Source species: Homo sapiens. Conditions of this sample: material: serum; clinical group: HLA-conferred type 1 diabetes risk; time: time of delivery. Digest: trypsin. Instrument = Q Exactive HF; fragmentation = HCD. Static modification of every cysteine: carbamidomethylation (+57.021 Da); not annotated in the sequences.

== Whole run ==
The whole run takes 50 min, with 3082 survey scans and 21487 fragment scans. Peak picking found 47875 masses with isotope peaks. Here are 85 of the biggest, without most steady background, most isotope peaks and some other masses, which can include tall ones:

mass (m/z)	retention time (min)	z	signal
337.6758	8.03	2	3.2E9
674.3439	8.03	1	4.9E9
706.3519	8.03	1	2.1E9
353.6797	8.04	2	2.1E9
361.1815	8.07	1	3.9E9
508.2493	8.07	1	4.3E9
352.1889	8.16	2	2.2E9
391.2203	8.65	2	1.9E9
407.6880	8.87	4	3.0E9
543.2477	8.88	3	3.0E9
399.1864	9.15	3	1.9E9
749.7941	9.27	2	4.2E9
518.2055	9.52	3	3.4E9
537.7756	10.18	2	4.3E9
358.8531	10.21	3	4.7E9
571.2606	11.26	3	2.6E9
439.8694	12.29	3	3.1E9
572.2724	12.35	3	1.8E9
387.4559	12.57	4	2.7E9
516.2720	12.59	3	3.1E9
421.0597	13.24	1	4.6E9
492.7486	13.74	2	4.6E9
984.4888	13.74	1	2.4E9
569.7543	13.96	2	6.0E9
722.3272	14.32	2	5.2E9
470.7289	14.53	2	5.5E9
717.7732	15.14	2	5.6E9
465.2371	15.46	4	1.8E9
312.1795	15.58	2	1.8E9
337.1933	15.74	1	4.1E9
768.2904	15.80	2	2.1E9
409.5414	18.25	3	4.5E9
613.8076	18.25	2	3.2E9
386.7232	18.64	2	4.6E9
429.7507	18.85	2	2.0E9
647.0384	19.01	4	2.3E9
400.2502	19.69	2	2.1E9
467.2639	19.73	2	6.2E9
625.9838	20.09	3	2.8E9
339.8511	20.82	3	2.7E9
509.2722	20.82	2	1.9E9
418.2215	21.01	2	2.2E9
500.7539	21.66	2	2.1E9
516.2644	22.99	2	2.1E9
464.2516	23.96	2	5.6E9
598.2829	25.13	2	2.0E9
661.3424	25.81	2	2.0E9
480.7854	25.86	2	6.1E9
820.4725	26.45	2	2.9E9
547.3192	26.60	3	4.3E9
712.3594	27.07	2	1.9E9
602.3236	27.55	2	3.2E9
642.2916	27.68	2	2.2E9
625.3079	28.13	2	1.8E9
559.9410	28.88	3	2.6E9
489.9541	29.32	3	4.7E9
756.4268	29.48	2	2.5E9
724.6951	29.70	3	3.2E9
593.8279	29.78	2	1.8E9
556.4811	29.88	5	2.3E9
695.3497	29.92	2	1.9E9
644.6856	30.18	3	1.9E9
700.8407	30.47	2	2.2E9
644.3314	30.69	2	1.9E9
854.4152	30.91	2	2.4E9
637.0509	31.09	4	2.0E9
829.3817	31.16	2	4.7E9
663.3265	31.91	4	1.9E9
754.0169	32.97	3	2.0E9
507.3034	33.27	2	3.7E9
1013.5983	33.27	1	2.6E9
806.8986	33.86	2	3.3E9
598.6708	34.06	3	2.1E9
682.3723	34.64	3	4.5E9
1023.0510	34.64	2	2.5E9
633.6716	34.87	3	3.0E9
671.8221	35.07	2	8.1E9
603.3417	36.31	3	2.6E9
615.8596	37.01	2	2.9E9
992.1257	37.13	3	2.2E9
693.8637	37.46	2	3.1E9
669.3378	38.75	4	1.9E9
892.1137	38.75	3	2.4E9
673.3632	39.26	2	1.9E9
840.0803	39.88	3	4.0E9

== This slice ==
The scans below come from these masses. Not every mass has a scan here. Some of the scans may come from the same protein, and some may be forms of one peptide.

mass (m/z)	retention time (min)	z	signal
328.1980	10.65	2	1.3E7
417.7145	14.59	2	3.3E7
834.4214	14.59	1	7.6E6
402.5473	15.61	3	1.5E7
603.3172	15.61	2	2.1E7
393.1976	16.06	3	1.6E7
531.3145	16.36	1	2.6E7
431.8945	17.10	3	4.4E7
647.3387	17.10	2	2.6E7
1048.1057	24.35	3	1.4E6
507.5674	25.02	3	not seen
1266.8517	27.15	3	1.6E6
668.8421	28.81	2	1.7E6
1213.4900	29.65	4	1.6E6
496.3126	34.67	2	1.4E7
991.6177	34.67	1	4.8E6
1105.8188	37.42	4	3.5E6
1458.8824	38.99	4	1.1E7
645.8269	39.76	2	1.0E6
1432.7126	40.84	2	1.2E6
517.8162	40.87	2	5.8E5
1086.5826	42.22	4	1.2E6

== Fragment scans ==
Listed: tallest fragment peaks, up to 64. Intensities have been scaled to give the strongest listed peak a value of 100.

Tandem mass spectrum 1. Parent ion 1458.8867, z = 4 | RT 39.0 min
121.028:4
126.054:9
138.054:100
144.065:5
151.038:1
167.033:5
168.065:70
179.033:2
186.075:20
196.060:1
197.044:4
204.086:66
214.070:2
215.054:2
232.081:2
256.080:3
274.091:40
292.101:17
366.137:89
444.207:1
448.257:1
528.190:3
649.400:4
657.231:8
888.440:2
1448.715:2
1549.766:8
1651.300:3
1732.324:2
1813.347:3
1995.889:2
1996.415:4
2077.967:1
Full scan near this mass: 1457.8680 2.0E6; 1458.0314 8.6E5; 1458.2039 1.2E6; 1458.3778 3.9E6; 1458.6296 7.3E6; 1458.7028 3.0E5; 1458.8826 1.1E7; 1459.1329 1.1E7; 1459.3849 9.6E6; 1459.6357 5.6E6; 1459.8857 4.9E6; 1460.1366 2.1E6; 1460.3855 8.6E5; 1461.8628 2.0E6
ID: no confident match

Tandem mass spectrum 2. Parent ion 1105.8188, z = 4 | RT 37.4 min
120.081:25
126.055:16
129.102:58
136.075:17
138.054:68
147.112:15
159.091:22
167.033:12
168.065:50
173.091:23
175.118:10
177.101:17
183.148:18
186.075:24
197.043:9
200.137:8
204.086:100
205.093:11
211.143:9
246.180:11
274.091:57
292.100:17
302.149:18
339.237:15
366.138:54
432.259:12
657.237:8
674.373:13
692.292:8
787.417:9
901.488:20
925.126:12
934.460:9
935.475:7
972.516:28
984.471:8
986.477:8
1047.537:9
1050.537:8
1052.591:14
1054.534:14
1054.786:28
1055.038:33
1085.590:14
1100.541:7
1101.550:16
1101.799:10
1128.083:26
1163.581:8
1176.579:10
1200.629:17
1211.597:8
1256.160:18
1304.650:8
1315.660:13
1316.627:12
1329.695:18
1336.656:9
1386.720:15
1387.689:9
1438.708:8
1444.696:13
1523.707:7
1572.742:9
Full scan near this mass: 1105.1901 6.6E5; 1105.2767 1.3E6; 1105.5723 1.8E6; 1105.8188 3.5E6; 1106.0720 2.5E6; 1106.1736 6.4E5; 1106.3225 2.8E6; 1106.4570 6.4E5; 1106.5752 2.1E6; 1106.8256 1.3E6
ID: GFPIKEDFLEQSEQLFGAKPVSLTGKQEDDLANINQWVK at M+1 (strong, 90%)
Protein: Alpha-2-antiplasmin (SERPINF2, P08697)
Fragment assignments: y1-H2O at 129.10, y37++++ iso2 at 1055.04, y37++++ iso1 at 1054.79, y8 at 972.52, y20++ at 1128.08, imm F at 120.08, imm W at 159.09, y7 at 901.49, y23++ at 1256.16, b3 at 302.15, y24++ at 1329.70, a2 at 177.10, y10 at 1200.63, y1 at 147.11, int(PIK) at 339.24, y9 at 1085.59, y37++++ at 1054.53, y12 at 1444.70, y11 at 1315.66, y3 at 432.26, b2 at 205.09, y2 at 246.18, b10 at 1176.58, b9 at 1047.54, b8 at 934.46, y13 at 1572.74, b33+++ at 1211.60, b11 at 1304.65

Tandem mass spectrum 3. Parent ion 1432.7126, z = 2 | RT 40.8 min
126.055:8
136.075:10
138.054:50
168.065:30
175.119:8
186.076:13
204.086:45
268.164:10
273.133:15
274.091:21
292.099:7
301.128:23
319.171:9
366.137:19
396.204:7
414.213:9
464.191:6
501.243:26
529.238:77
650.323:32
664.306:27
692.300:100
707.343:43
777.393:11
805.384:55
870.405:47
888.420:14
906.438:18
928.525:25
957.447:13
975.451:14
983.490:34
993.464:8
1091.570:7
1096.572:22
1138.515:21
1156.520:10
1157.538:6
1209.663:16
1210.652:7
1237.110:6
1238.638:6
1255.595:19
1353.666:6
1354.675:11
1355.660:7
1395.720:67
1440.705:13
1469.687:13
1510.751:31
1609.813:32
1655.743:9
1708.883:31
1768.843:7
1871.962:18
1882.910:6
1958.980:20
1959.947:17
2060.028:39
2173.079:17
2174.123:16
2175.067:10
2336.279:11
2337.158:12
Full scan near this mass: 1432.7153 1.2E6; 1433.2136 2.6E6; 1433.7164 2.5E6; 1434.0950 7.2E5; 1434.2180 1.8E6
ID: DLYHYITSYVVDGEIIIYGPAYSGR (very strong, 99%)
Protein: Pregnancy-specific beta-1-glycoprotein 1 (PSG1, P11464)
Fragment assignments: b5 at 692.30, b4 at 529.24, y13 at 1395.72, b6 at 805.38, y8 at 870.41, y7 at 707.34, y19 at 2060.03, y9 at 983.49, y6 at 650.32, y15 at 1609.81, y14 at 1510.75, y16 at 1708.88, a5 at 664.31, a4 at 501.24, int(YH) at 301.13, y10 at 1096.57, b9-H2O at 1138.52, y18 at 1958.98, b10 at 1255.60, y17 at 1871.96, b7 at 906.44, y11 at 1209.66, int(YH-CO) at 273.13, b8-H2O at 975.45, b7-H2O at 888.42, b12 at 1469.69, a6 at 777.39, b11 at 1354.68, b9 at 1156.52, imm Y at 136.08, int(LYH) at 414.21, b14 at 1655.74, y3 at 319.17, y1 at 175.12, b8 at 993.46, b15 at 1768.84, y22++ at 1237.11, int(YHY) at 464.19

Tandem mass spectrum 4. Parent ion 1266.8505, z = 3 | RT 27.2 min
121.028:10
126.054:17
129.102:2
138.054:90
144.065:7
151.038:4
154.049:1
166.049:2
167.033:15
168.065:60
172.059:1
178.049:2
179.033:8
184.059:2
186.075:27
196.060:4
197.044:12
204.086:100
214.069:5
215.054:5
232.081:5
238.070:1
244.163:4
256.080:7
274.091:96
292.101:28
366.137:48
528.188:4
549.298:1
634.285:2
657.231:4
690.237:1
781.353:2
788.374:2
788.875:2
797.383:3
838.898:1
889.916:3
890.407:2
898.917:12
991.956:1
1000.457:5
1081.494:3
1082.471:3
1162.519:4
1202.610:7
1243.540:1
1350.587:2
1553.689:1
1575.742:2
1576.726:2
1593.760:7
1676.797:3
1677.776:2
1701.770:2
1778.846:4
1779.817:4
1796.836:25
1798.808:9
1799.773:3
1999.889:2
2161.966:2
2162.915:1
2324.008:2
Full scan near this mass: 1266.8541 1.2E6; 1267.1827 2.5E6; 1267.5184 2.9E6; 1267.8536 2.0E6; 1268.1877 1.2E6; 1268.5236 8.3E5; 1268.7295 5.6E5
ID: ENKDVLN(HexNAc4Hex5NeuAc2)FTCEPK (strong, 90%)
Protein: Pregnancy-specific beta-1-glycoprotein 1 (PSG1, P11464) (or a close relative)
Fragment assignments: HexNAc at 204.09, NeuAc-H2O at 274.09, HexNAc fragment at 138.05, HexNAc-2H2O at 168.07, HexHexNAc at 366.14, NeuAc at 292.10, HexNAc-H2O at 186.08, Y1 at 1796.84, Y1++ at 898.92, Y0 at 1593.76, HexNAc fragment at 144.07, Y2++ at 1000.46, Hex2HexNAc at 528.19, y2 at 244.16, HexHexNAcNeuAc at 657.23, Y4++ at 1162.52, Y0++ at 797.38, Y3++ at 1081.49, Y4 at 2324.01, Y3 at 2161.97, y5 at 634.29, y6 at 781.35, b11 at 1350.59, y1-H2O at 129.10, Y2 at 1999.89, Y5++ at 1243.54

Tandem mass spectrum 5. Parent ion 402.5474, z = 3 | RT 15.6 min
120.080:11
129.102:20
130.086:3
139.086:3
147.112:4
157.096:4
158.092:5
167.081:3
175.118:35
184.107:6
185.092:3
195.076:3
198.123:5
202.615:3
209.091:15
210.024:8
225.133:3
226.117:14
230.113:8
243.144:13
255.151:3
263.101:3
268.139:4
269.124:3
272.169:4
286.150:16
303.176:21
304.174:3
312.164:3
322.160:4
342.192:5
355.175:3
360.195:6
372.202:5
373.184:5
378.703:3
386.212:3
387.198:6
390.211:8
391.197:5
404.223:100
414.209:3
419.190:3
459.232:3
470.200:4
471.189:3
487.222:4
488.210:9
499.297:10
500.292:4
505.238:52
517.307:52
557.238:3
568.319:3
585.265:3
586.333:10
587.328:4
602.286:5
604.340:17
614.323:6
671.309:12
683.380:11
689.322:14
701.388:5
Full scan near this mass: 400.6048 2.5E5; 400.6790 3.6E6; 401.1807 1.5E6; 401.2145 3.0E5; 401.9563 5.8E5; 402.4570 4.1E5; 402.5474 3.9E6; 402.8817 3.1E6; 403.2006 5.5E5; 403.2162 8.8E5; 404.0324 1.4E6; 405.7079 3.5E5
ID: NKFDPSLTQR (very strong, 98%)
Protein: Alpha-2-antiplasmin (SERPINF2, P08697)
Fragment assignments: y3 at 404.22, y4 at 517.31, b4 at 505.24, y1 at 175.12, y2 at 303.18, y5 at 604.34, y2-NH3 at 286.15, b2-NH3 at 226.12, b6 at 689.32, b2 at 243.14, b6-H2O at 671.31, imm F at 120.08, y6-H2O at 683.38, y5-H2O at 586.33, y4-H2O at 499.30, b4-NH3 at 488.21, b3 at 390.21, int(TQ) at 230.11, y3-NH3 at 387.20, y1-NH3 at 158.09, y6-H2O++ at 342.19, y6 at 701.39, int(KFD) at 391.20, b3-H2O at 372.20, b5 at 602.29, b3-NH3 at 373.18, b4-H2O at 487.22, int(PS-CO) at 157.10, int(FD) at 263.10, int(PS) at 185.09, b2-H2O at 225.13, b5-NH3 at 585.27, int(PS-H2O) at 167.08, y3-H2O at 386.21, y3++ at 202.62

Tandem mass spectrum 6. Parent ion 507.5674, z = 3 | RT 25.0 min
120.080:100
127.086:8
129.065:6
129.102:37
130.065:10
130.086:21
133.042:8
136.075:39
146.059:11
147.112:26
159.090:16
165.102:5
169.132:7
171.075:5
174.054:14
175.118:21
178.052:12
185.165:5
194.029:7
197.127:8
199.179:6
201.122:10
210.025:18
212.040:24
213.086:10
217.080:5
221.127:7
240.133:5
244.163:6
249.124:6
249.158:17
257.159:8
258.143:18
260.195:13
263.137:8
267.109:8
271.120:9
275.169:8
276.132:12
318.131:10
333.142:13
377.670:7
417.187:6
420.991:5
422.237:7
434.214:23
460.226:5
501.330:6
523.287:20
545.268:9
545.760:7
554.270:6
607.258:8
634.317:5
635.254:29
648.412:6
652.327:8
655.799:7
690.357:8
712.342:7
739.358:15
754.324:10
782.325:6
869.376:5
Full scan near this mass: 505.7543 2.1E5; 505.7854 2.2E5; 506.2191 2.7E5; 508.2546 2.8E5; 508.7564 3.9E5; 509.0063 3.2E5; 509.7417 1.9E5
ID: MREW(diox)FSETFQK (strong, 90%)
Protein: Apolipoprotein C-I (APOC1, P02654)
Fragment assignments: imm F at 120.08, y1-H2O at 129.10, b4 at 635.25, y1 at 147.11, y1-NH3 at 130.09, y4 at 523.29, y2-NH3 at 258.14, imm W at 159.09, y6 at 739.36, b4++ at 318.13, b2-NH3 at 271.12, y2-H2O at 257.16, y5 at 652.33, a4 at 607.26, y2 at 275.17, y3 at 422.24, b5 at 782.33, b3 at 417.19, y5-H2O at 634.32, b6 at 869.38

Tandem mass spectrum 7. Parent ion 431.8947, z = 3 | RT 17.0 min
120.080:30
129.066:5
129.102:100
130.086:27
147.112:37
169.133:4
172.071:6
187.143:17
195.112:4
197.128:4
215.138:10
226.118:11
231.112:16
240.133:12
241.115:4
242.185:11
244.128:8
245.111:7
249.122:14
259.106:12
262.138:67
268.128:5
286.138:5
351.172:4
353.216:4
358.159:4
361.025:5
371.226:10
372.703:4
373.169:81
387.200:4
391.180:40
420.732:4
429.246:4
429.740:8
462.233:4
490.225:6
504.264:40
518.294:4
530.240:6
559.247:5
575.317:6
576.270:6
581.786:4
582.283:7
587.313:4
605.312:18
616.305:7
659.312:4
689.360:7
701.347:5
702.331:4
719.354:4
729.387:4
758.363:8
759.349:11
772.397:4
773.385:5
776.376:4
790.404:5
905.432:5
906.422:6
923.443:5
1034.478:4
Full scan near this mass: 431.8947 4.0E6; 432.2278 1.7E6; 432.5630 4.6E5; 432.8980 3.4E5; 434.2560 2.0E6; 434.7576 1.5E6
ID: LKEFGNTLEDK (very strong, 99%)
Protein: Apolipoprotein C-I (APOC1, P02654)
Fragment assignments: y1-H2O at 129.10, y3-H2O at 373.17, y2 at 262.14, y3 at 391.18, y4 at 504.26, y1 at 147.11, imm F at 120.08, y1-NH3 at 130.09, y5 at 605.31, int(TL-CO) at 187.14, b2 at 242.19, y7-NH3 at 759.35, b3 at 371.23, int(TL) at 215.14, y2-H2O at 244.13, y7-H2O at 758.36, b6 at 689.36, y10-NH3++ at 582.28, y2-NH3 at 245.11, b5 at 575.32, y8-NH3 at 906.42, int(GN) at 172.07, y8-H2O at 905.43, b7 at 790.40, b7-NH3 at 773.39, y8 at 923.44, y6-H2O at 701.35, b7-H2O at 772.40, int(LED) at 358.16, y6-NH3 at 702.33, int(TL-H2O) at 197.13, y7 at 776.38, y9-H2O at 1034.48, y6-H2O++ at 351.17, b3-H2O at 353.22, b4 at 518.29, y10-H2O++ at 581.79, int(KEFG) at 462.23, y6 at 719.35

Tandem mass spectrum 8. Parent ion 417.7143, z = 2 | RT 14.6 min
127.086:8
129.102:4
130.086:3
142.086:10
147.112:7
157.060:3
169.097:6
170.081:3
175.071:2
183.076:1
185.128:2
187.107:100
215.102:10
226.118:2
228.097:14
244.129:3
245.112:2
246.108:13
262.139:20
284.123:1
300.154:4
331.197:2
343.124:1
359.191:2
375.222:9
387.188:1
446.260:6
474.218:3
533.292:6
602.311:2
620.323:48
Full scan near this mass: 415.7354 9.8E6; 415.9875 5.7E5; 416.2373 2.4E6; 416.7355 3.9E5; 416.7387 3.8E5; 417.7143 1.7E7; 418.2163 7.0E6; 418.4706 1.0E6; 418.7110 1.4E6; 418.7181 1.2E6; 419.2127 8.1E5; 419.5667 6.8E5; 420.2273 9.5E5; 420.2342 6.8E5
ID: DVSSALDK (very strong, 99%)
Protein: Apolipoprotein C-I (APOC1, P02654)
Fragment assignments: a2 at 187.11, y6 at 620.32, y2 at 262.14, int(SSA-H2O) at 228.10, int(SSA) at 246.11, b2 at 215.10, y3 at 375.22, y1 at 147.11, y4 at 446.26, y5 at 533.29, y1-H2O at 129.10, int(ALD) at 300.15, int(SS-H2O) at 157.06, y1-NH3 at 130.09, y2-H2O at 244.13, y6-H2O at 602.31, int(SSAL) at 359.19, int(AL) at 185.13, int(SS) at 175.07, y2-NH3 at 245.11, int(SALD) at 387.19, b3-H2O at 284.12

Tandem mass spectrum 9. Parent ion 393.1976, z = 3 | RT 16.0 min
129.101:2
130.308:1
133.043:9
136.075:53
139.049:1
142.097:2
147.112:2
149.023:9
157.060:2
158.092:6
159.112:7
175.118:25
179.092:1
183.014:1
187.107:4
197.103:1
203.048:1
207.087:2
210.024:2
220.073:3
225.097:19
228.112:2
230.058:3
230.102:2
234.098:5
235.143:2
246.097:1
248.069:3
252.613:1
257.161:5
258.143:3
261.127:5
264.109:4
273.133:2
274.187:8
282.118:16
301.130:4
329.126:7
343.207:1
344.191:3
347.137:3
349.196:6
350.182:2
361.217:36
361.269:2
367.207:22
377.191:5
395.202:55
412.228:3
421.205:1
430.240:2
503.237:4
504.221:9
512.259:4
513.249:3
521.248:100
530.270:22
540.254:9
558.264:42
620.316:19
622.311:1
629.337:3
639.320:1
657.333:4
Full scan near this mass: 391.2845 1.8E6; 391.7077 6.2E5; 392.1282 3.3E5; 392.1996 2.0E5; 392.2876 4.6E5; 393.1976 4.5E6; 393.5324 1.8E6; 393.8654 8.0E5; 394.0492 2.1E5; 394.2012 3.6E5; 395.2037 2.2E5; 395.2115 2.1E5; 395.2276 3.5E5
ID: HSGLYVCSVR (very strong, 99%)
Protein: Pregnancy-specific beta-1-glycoprotein 1 (PSG1, P11464) (or a close relative)
Fragment assignments: y4 at 521.25, b4 at 395.20, imm Y at 136.08, b5 at 558.26, y3 at 361.22, y1 at 175.12, a4 at 367.21, a5 at 530.27, y5 at 620.32, b2 at 225.10, b3 at 282.12, imm C(cam) at 133.04, y4-NH3 at 504.22, b5-H2O at 540.25, y2 at 274.19, int(VCS-H2O) at 329.13, int(SV-CO) at 159.11, y1-NH3 at 158.09, b4-H2O at 377.19, y2-NH3 at 257.16, y4++ at 261.13, b6 at 657.33, b3-H2O at 264.11, y4-H2O at 503.24, int(SV) at 187.11, int(VCS) at 347.14, a6 at 629.34, int(SGL) at 258.14, int(CS) at 248.07, y3-NH3 at 344.19, int(CS-H2O) at 230.06, int(CS-CO) at 220.07, b2-H2O at 207.09, a2 at 197.10, y3-H2O at 343.21, b6-H2O at 639.32, y4-NH3++ at 252.61, int(SGLY) at 421.21

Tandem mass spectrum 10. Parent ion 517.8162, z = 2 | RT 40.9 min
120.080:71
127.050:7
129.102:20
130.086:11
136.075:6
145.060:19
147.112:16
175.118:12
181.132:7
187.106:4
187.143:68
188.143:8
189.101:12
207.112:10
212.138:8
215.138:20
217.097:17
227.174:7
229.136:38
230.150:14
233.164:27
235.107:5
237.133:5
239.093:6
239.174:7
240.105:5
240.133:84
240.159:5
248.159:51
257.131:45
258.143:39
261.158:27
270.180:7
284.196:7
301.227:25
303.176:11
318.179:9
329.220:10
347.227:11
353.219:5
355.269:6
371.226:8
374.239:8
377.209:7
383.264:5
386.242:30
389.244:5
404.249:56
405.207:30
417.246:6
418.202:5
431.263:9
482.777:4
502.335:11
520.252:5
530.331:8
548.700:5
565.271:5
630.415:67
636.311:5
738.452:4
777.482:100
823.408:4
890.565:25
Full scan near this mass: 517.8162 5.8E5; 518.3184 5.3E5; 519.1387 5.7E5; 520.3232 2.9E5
ID: (carb)-TLFLLGVTK (strong, 90%)
Protein: Pregnancy-specific beta-1-glycoprotein 1 (PSG1, P11464) (or a close relative)
Fragment assignments: y7 at 777.48, b2-H2O at 240.13, imm F at 120.08, y6 at 630.42, y4 at 404.25, y2 at 248.16, b2 at 258.14, y4-H2O at 386.24, b3 at 405.21, int(LF-CO) at 233.16, int(LF) at 261.16, y8 at 890.57, y1-H2O at 129.10, b1 at 145.06, y1 at 147.11, a2 at 230.15, y1-NH3 at 130.09, y3 at 347.23, y3-H2O at 329.22, int(FLLG) at 431.26, int(LFL) at 374.24, int(LGVT) at 371.23, int(LL) at 227.17, int(LGV) at 270.18, int(LLG) at 284.20, int(LLGV) at 383.26, y7++ at 389.24

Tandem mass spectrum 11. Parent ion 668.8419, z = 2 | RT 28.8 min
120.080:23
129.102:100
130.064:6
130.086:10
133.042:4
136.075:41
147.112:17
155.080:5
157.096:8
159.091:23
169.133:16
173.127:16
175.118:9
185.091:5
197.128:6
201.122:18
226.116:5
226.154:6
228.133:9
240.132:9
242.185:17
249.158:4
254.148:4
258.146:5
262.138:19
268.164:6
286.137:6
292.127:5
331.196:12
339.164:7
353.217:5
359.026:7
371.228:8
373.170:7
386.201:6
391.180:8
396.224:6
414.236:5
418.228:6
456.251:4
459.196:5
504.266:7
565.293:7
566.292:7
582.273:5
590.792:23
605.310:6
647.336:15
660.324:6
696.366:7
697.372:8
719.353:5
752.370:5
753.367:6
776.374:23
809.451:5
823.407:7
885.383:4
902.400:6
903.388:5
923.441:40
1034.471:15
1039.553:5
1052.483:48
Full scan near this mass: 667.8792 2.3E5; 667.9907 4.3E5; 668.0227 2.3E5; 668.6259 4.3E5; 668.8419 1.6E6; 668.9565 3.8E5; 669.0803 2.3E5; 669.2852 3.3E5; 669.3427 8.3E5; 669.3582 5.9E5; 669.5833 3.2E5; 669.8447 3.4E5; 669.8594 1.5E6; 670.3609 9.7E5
Relative to scan 7, this peptide measures about 43.01 Da heavier. Recurring here: scan 7's y1, y2, y3, y4, y5, y6, y7 and y8. Shifted by that mass: that scan's b3 to 414.24.
ID: (carb)-LKEFGNTLEDK (strong, 90%)
Protein: Apolipoprotein C-I (APOC1, P02654)
Fragment assignments: a1 at 129.10, y9 at 1052.48, y8 at 923.44, y7 at 776.37, y10++ at 590.79, imm F at 120.08, y2 at 262.14, y1 at 147.11, y9-H2O at 1034.47, y1-NH3 at 130.09, int(KE-H2O) at 240.13, y3 at 391.18, b1 at 157.10, y3-H2O at 373.17, y4 at 504.27, y5 at 605.31, b2-NH3 at 268.16, b3-H2O at 396.22, int(GNTL) at 386.20, precursor-NH3++ at 660.32, y6 at 719.35, y10-NH3++ at 582.27, b3 at 414.24, int(KE) at 258.15

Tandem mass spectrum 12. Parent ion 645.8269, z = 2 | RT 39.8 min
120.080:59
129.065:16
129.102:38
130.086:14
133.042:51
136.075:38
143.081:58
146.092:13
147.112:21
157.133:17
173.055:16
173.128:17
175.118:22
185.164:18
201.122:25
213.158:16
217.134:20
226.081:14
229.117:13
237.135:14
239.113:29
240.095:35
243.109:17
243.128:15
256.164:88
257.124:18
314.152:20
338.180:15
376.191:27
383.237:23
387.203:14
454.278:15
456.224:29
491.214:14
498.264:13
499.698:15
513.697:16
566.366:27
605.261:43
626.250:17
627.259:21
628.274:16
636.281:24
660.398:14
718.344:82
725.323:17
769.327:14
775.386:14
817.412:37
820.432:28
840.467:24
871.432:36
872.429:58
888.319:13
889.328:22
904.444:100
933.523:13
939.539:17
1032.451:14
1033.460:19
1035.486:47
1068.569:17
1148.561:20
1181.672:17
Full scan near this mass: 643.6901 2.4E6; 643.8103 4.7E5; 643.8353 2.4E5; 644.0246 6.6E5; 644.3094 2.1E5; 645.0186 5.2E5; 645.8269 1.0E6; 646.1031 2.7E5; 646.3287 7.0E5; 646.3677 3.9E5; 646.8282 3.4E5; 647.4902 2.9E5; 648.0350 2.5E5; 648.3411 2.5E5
ID: (carb)-VLMSVLNDNSR (strong, 90%)
Protein: Complement C2 (C2, P06681)
Fragment assignments: y8 at 904.44, b2 at 256.16, y6 at 718.34, b1 at 143.08, y9 at 1035.49, y5 at 605.26, y7 at 817.41, b4-H2O at 456.22, y3 at 376.19, y1 at 175.12, y10 at 1148.56, b3 at 387.20, y4 at 491.21

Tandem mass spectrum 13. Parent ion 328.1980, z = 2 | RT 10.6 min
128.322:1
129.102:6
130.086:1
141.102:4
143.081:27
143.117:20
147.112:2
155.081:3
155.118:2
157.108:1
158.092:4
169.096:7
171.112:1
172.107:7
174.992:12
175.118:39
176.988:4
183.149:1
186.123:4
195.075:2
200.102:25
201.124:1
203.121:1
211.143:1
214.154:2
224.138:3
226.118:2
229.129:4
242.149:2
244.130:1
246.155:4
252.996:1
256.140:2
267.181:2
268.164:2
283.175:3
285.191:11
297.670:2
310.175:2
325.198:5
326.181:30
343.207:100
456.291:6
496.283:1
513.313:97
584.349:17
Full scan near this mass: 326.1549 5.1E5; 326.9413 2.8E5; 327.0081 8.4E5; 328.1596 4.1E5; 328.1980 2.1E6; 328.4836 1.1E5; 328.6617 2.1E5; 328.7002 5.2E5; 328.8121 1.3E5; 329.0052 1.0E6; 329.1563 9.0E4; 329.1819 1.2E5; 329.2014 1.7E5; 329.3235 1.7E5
ID: AAAVAPR (weak, 60%)
Fragment assignments: y3 at 343.21, y5 at 513.31, y1 at 175.12, y3-NH3 at 326.18, b2 at 143.08, int(AV-CO) at 143.12, y6 at 584.35, int(AP) at 169.10, y3-H2O at 325.20, a3 at 186.12, y1-NH3 at 158.09, int(AP-CO) at 141.10, int(AAV) at 242.15, int(VAP) at 268.16, y5-NH3 at 496.28, int(AV) at 171.11, y1-H2O at 157.11

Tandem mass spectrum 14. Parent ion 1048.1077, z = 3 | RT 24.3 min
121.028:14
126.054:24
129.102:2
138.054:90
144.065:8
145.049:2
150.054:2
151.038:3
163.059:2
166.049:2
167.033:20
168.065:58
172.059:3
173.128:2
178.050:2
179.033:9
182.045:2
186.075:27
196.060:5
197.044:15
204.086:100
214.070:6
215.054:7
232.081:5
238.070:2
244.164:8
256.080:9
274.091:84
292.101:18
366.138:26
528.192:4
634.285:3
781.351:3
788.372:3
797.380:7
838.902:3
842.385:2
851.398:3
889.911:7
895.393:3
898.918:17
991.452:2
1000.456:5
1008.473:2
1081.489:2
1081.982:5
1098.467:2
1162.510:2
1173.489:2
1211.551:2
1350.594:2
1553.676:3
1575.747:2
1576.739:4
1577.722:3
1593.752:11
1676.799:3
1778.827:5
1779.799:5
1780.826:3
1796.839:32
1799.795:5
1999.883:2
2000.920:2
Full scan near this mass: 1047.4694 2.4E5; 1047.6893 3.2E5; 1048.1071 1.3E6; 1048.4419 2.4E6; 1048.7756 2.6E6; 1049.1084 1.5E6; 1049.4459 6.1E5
ID: ENKDVLN(HexNAc3Hex4NeuAc1)FTCEPK (strong, 90%)
Protein: Pregnancy-specific beta-1-glycoprotein 1 (PSG1, P11464) (or a close relative)
Fragment assignments: HexNAc at 204.09, HexNAc fragment at 138.05, NeuAc-H2O at 274.09, HexNAc-2H2O at 168.07, Y1 at 1796.84, HexNAc-H2O at 186.08, HexHexNAc at 366.14, NeuAc at 292.10, Y1++ at 898.92, Y0 at 1593.75, y2 at 244.16, HexNAc fragment at 144.07, Y0++ at 797.38, Y2++ at 1000.46, Y3++ iso1 at 1081.98, Hex2HexNAc at 528.19, y6 at 781.35, y5 at 634.29, y7 at 895.39, y8 at 1008.47, y1-H2O at 129.10, Y3++ at 1081.49, Y4++ at 1162.51, b11 at 1350.59, y8-NH3 at 991.45

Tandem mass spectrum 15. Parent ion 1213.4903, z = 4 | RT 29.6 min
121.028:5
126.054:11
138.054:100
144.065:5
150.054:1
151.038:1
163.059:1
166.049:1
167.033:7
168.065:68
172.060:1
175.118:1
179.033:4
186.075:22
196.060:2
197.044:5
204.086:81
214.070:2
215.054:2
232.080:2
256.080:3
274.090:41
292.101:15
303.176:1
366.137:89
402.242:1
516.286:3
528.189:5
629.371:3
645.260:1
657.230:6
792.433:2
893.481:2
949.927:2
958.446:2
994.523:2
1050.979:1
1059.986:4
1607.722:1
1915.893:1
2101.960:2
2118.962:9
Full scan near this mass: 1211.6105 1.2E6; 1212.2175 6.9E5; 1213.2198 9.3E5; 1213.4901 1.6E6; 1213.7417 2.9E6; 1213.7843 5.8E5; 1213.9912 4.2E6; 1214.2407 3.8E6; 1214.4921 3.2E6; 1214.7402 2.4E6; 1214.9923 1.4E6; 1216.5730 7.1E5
ID: QDQCIYN(HexNAc6Hex7NeuAc2)TTYLNVQR (strong, 90%)
Protein: Alpha-1-acid glycoprotein 1 (ORM1, P02763)
Fragment assignments: HexNAc fragment at 138.05, HexHexNAc at 366.14, HexNAc at 204.09, HexNAc-2H2O at 168.07, NeuAc-H2O at 274.09, HexNAc-H2O at 186.08, NeuAc at 292.10, Y1 at 2118.96, HexHexNAcNeuAc at 657.23, Hex2HexNAc at 528.19, HexNAc fragment at 144.07, Y1++ at 1059.99, y4 at 516.29, y5 at 629.37, Y0++ at 958.45, y6 at 792.43, y7 at 893.48, y8 at 994.52, Y0 at 1915.89, y2 at 303.18, y1 at 175.12, y3 at 402.24, b5 at 645.26

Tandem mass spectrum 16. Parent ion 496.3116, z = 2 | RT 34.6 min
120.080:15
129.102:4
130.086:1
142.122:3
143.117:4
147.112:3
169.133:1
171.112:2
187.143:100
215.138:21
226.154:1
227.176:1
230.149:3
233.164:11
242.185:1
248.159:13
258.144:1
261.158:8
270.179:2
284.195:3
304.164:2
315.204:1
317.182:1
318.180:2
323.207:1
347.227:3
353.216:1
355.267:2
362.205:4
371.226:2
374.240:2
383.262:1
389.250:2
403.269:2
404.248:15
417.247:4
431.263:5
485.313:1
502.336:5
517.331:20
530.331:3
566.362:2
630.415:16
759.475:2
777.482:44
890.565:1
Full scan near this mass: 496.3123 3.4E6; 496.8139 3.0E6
Against scan 10, the neutral mass is about 43.01 Da lighter. Recurring here: scan 10's y1, y2, y3, y4, y6, y7 and y8. Shifted by that mass: scan 10's b2 to 215.14, b3 to 362.21.
ID: TLFLLGVTK (very strong, 99%)
Protein: Pregnancy-specific beta-1-glycoprotein 1 (PSG1, P11464) (or a close relative)
Fragment assignments: a2 at 187.14, y7 at 777.48, b2 at 215.14, y5 at 517.33, y6 at 630.42, y4 at 404.25, imm F at 120.08, y2 at 248.16, int(LF-CO) at 233.16, int(LF) at 261.16, int(FLLG) at 431.26, int(LG-CO) at 143.12, b3 at 362.21, y1-H2O at 129.10, y3 at 347.23, y1 at 147.11, y2-H2O at 230.15, int(LLG) at 284.20, int(LGV) at 270.18, int(LGVT) at 371.23, int(LFL) at 374.24, y7-H2O at 759.48, int(LG) at 171.11, int(GVT) at 258.14, int(LLGV) at 383.26, int(LL) at 227.18, y8 at 890.57, y1-NH3 at 130.09

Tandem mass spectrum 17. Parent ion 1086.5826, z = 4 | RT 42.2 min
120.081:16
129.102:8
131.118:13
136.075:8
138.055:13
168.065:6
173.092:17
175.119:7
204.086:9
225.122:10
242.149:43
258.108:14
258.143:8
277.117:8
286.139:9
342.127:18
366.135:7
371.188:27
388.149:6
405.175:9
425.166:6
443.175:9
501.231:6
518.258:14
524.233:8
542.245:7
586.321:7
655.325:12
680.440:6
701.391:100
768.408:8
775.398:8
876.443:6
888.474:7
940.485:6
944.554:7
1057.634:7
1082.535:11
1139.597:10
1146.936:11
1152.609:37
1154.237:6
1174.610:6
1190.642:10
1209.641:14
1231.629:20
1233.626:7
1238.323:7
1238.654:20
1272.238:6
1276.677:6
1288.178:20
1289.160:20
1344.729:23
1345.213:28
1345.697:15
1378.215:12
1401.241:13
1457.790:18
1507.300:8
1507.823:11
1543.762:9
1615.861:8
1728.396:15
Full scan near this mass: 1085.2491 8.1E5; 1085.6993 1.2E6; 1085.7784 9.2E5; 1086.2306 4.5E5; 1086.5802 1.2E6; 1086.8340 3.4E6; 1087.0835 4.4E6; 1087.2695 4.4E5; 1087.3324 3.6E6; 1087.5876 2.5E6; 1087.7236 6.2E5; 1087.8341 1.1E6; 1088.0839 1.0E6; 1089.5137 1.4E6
ID: IQEFLSGLPEDTVLLLLNAIHFQGFWRNKFDPSLTQR (very strong, 99%)
Protein: Alpha-2-antiplasmin (SERPINF2, P08697)
Fragment assignments: y6 at 701.39, b2 at 242.15, y29+++ at 1152.61, b3 at 371.19, y22++ at 1344.73, y32+++ iso1 at 1238.65, y20++ at 1231.63, y21++ at 1288.18, y24++ at 1457.79, int(PED) at 342.13, imm F at 120.08, y29++ at 1728.40, int(QE) at 258.11, b4 at 518.26, y23++ at 1401.24, int(PEDTVL) at 655.33, y17++ at 1082.54, b2-NH3 at 225.12, int(PEDT) at 443.18, int(QEF) at 405.18, int(EF) at 277.12, y25++ at 1507.30, b7 at 775.40, int(LSG) at 258.14, int(PEDTV) at 542.25, y32+++ at 1238.32, y5-H2O at 586.32, b8 at 888.47, y1 at 175.12, y14++ at 876.44, y19++ at 1174.61, b4-NH3 at 501.23, y15++ at 940.49

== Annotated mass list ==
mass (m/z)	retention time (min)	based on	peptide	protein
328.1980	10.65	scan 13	AAAVAPR (uncertain)	-
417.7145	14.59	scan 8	DVSSALDK	APOC1
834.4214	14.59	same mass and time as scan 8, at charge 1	DVSSALDK	APOC1
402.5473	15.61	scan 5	NKFDPSLTQR	SERPINF2
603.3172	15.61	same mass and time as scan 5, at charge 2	NKFDPSLTQR	SERPINF2
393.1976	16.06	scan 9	HSGLYVCSVR	PSG1 (or a close relative)
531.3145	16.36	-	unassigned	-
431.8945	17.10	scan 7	LKEFGNTLEDK	APOC1
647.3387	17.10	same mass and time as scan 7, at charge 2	LKEFGNTLEDK	APOC1
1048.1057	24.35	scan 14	ENKDVLN(HexNAc3Hex4NeuAc1)FTCEPK	PSG1 (or a close relative)
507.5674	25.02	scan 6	MREW(diox)FSETFQK	APOC1
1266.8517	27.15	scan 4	ENKDVLN(HexNAc4Hex5NeuAc2)FTCEPK	PSG1 (or a close relative)
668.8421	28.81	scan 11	(carb)-LKEFGNTLEDK	APOC1
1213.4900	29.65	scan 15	QDQCIYN(HexNAc6Hex7NeuAc2)TTYLNVQR	ORM1
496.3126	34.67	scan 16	TLFLLGVTK	PSG1 (or a close relative)
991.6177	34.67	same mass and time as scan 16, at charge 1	TLFLLGVTK	PSG1 (or a close relative)
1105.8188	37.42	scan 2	GFPIKEDFLEQSEQLFGAKPVSLTGKQEDDLANINQWVK at M+1	SERPINF2
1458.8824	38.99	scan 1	unassigned	-
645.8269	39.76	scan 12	(carb)-VLMSVLNDNSR	C2
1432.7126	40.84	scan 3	DLYHYITSYVVDGEIIIYGPAYSGR	PSG1
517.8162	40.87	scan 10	(carb)-TLFLLGVTK	PSG1 (or a close relative)
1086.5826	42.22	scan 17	IQEFLSGLPEDTVLLLLNAIHFQGFWRNKFDPSLTQR	SERPINF2

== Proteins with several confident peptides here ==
- Scans 2, 5 and 17: 3 peptides of Alpha-2-antiplasmin (SERPINF2, P08697). These scans cover residues 171-209 and 216-252 of its 491 residues.
- Scans 3, 4, 9, 10, 14 and 16: 4 peptides of Pregnancy-specific beta-1-glycoprotein 1 (PSG1, P11464). These scans cover residues 74-98, 201-209, 253-265 and 388-397 of its 419 residues. 3 of the peptides could also come from a close relative.
- Scans 6, 7, 8 and 11: 3 peptides of Apolipoprotein C-I (APOC1, P02654). These scans cover residues 29-47 and 64-74 of its 83 residues.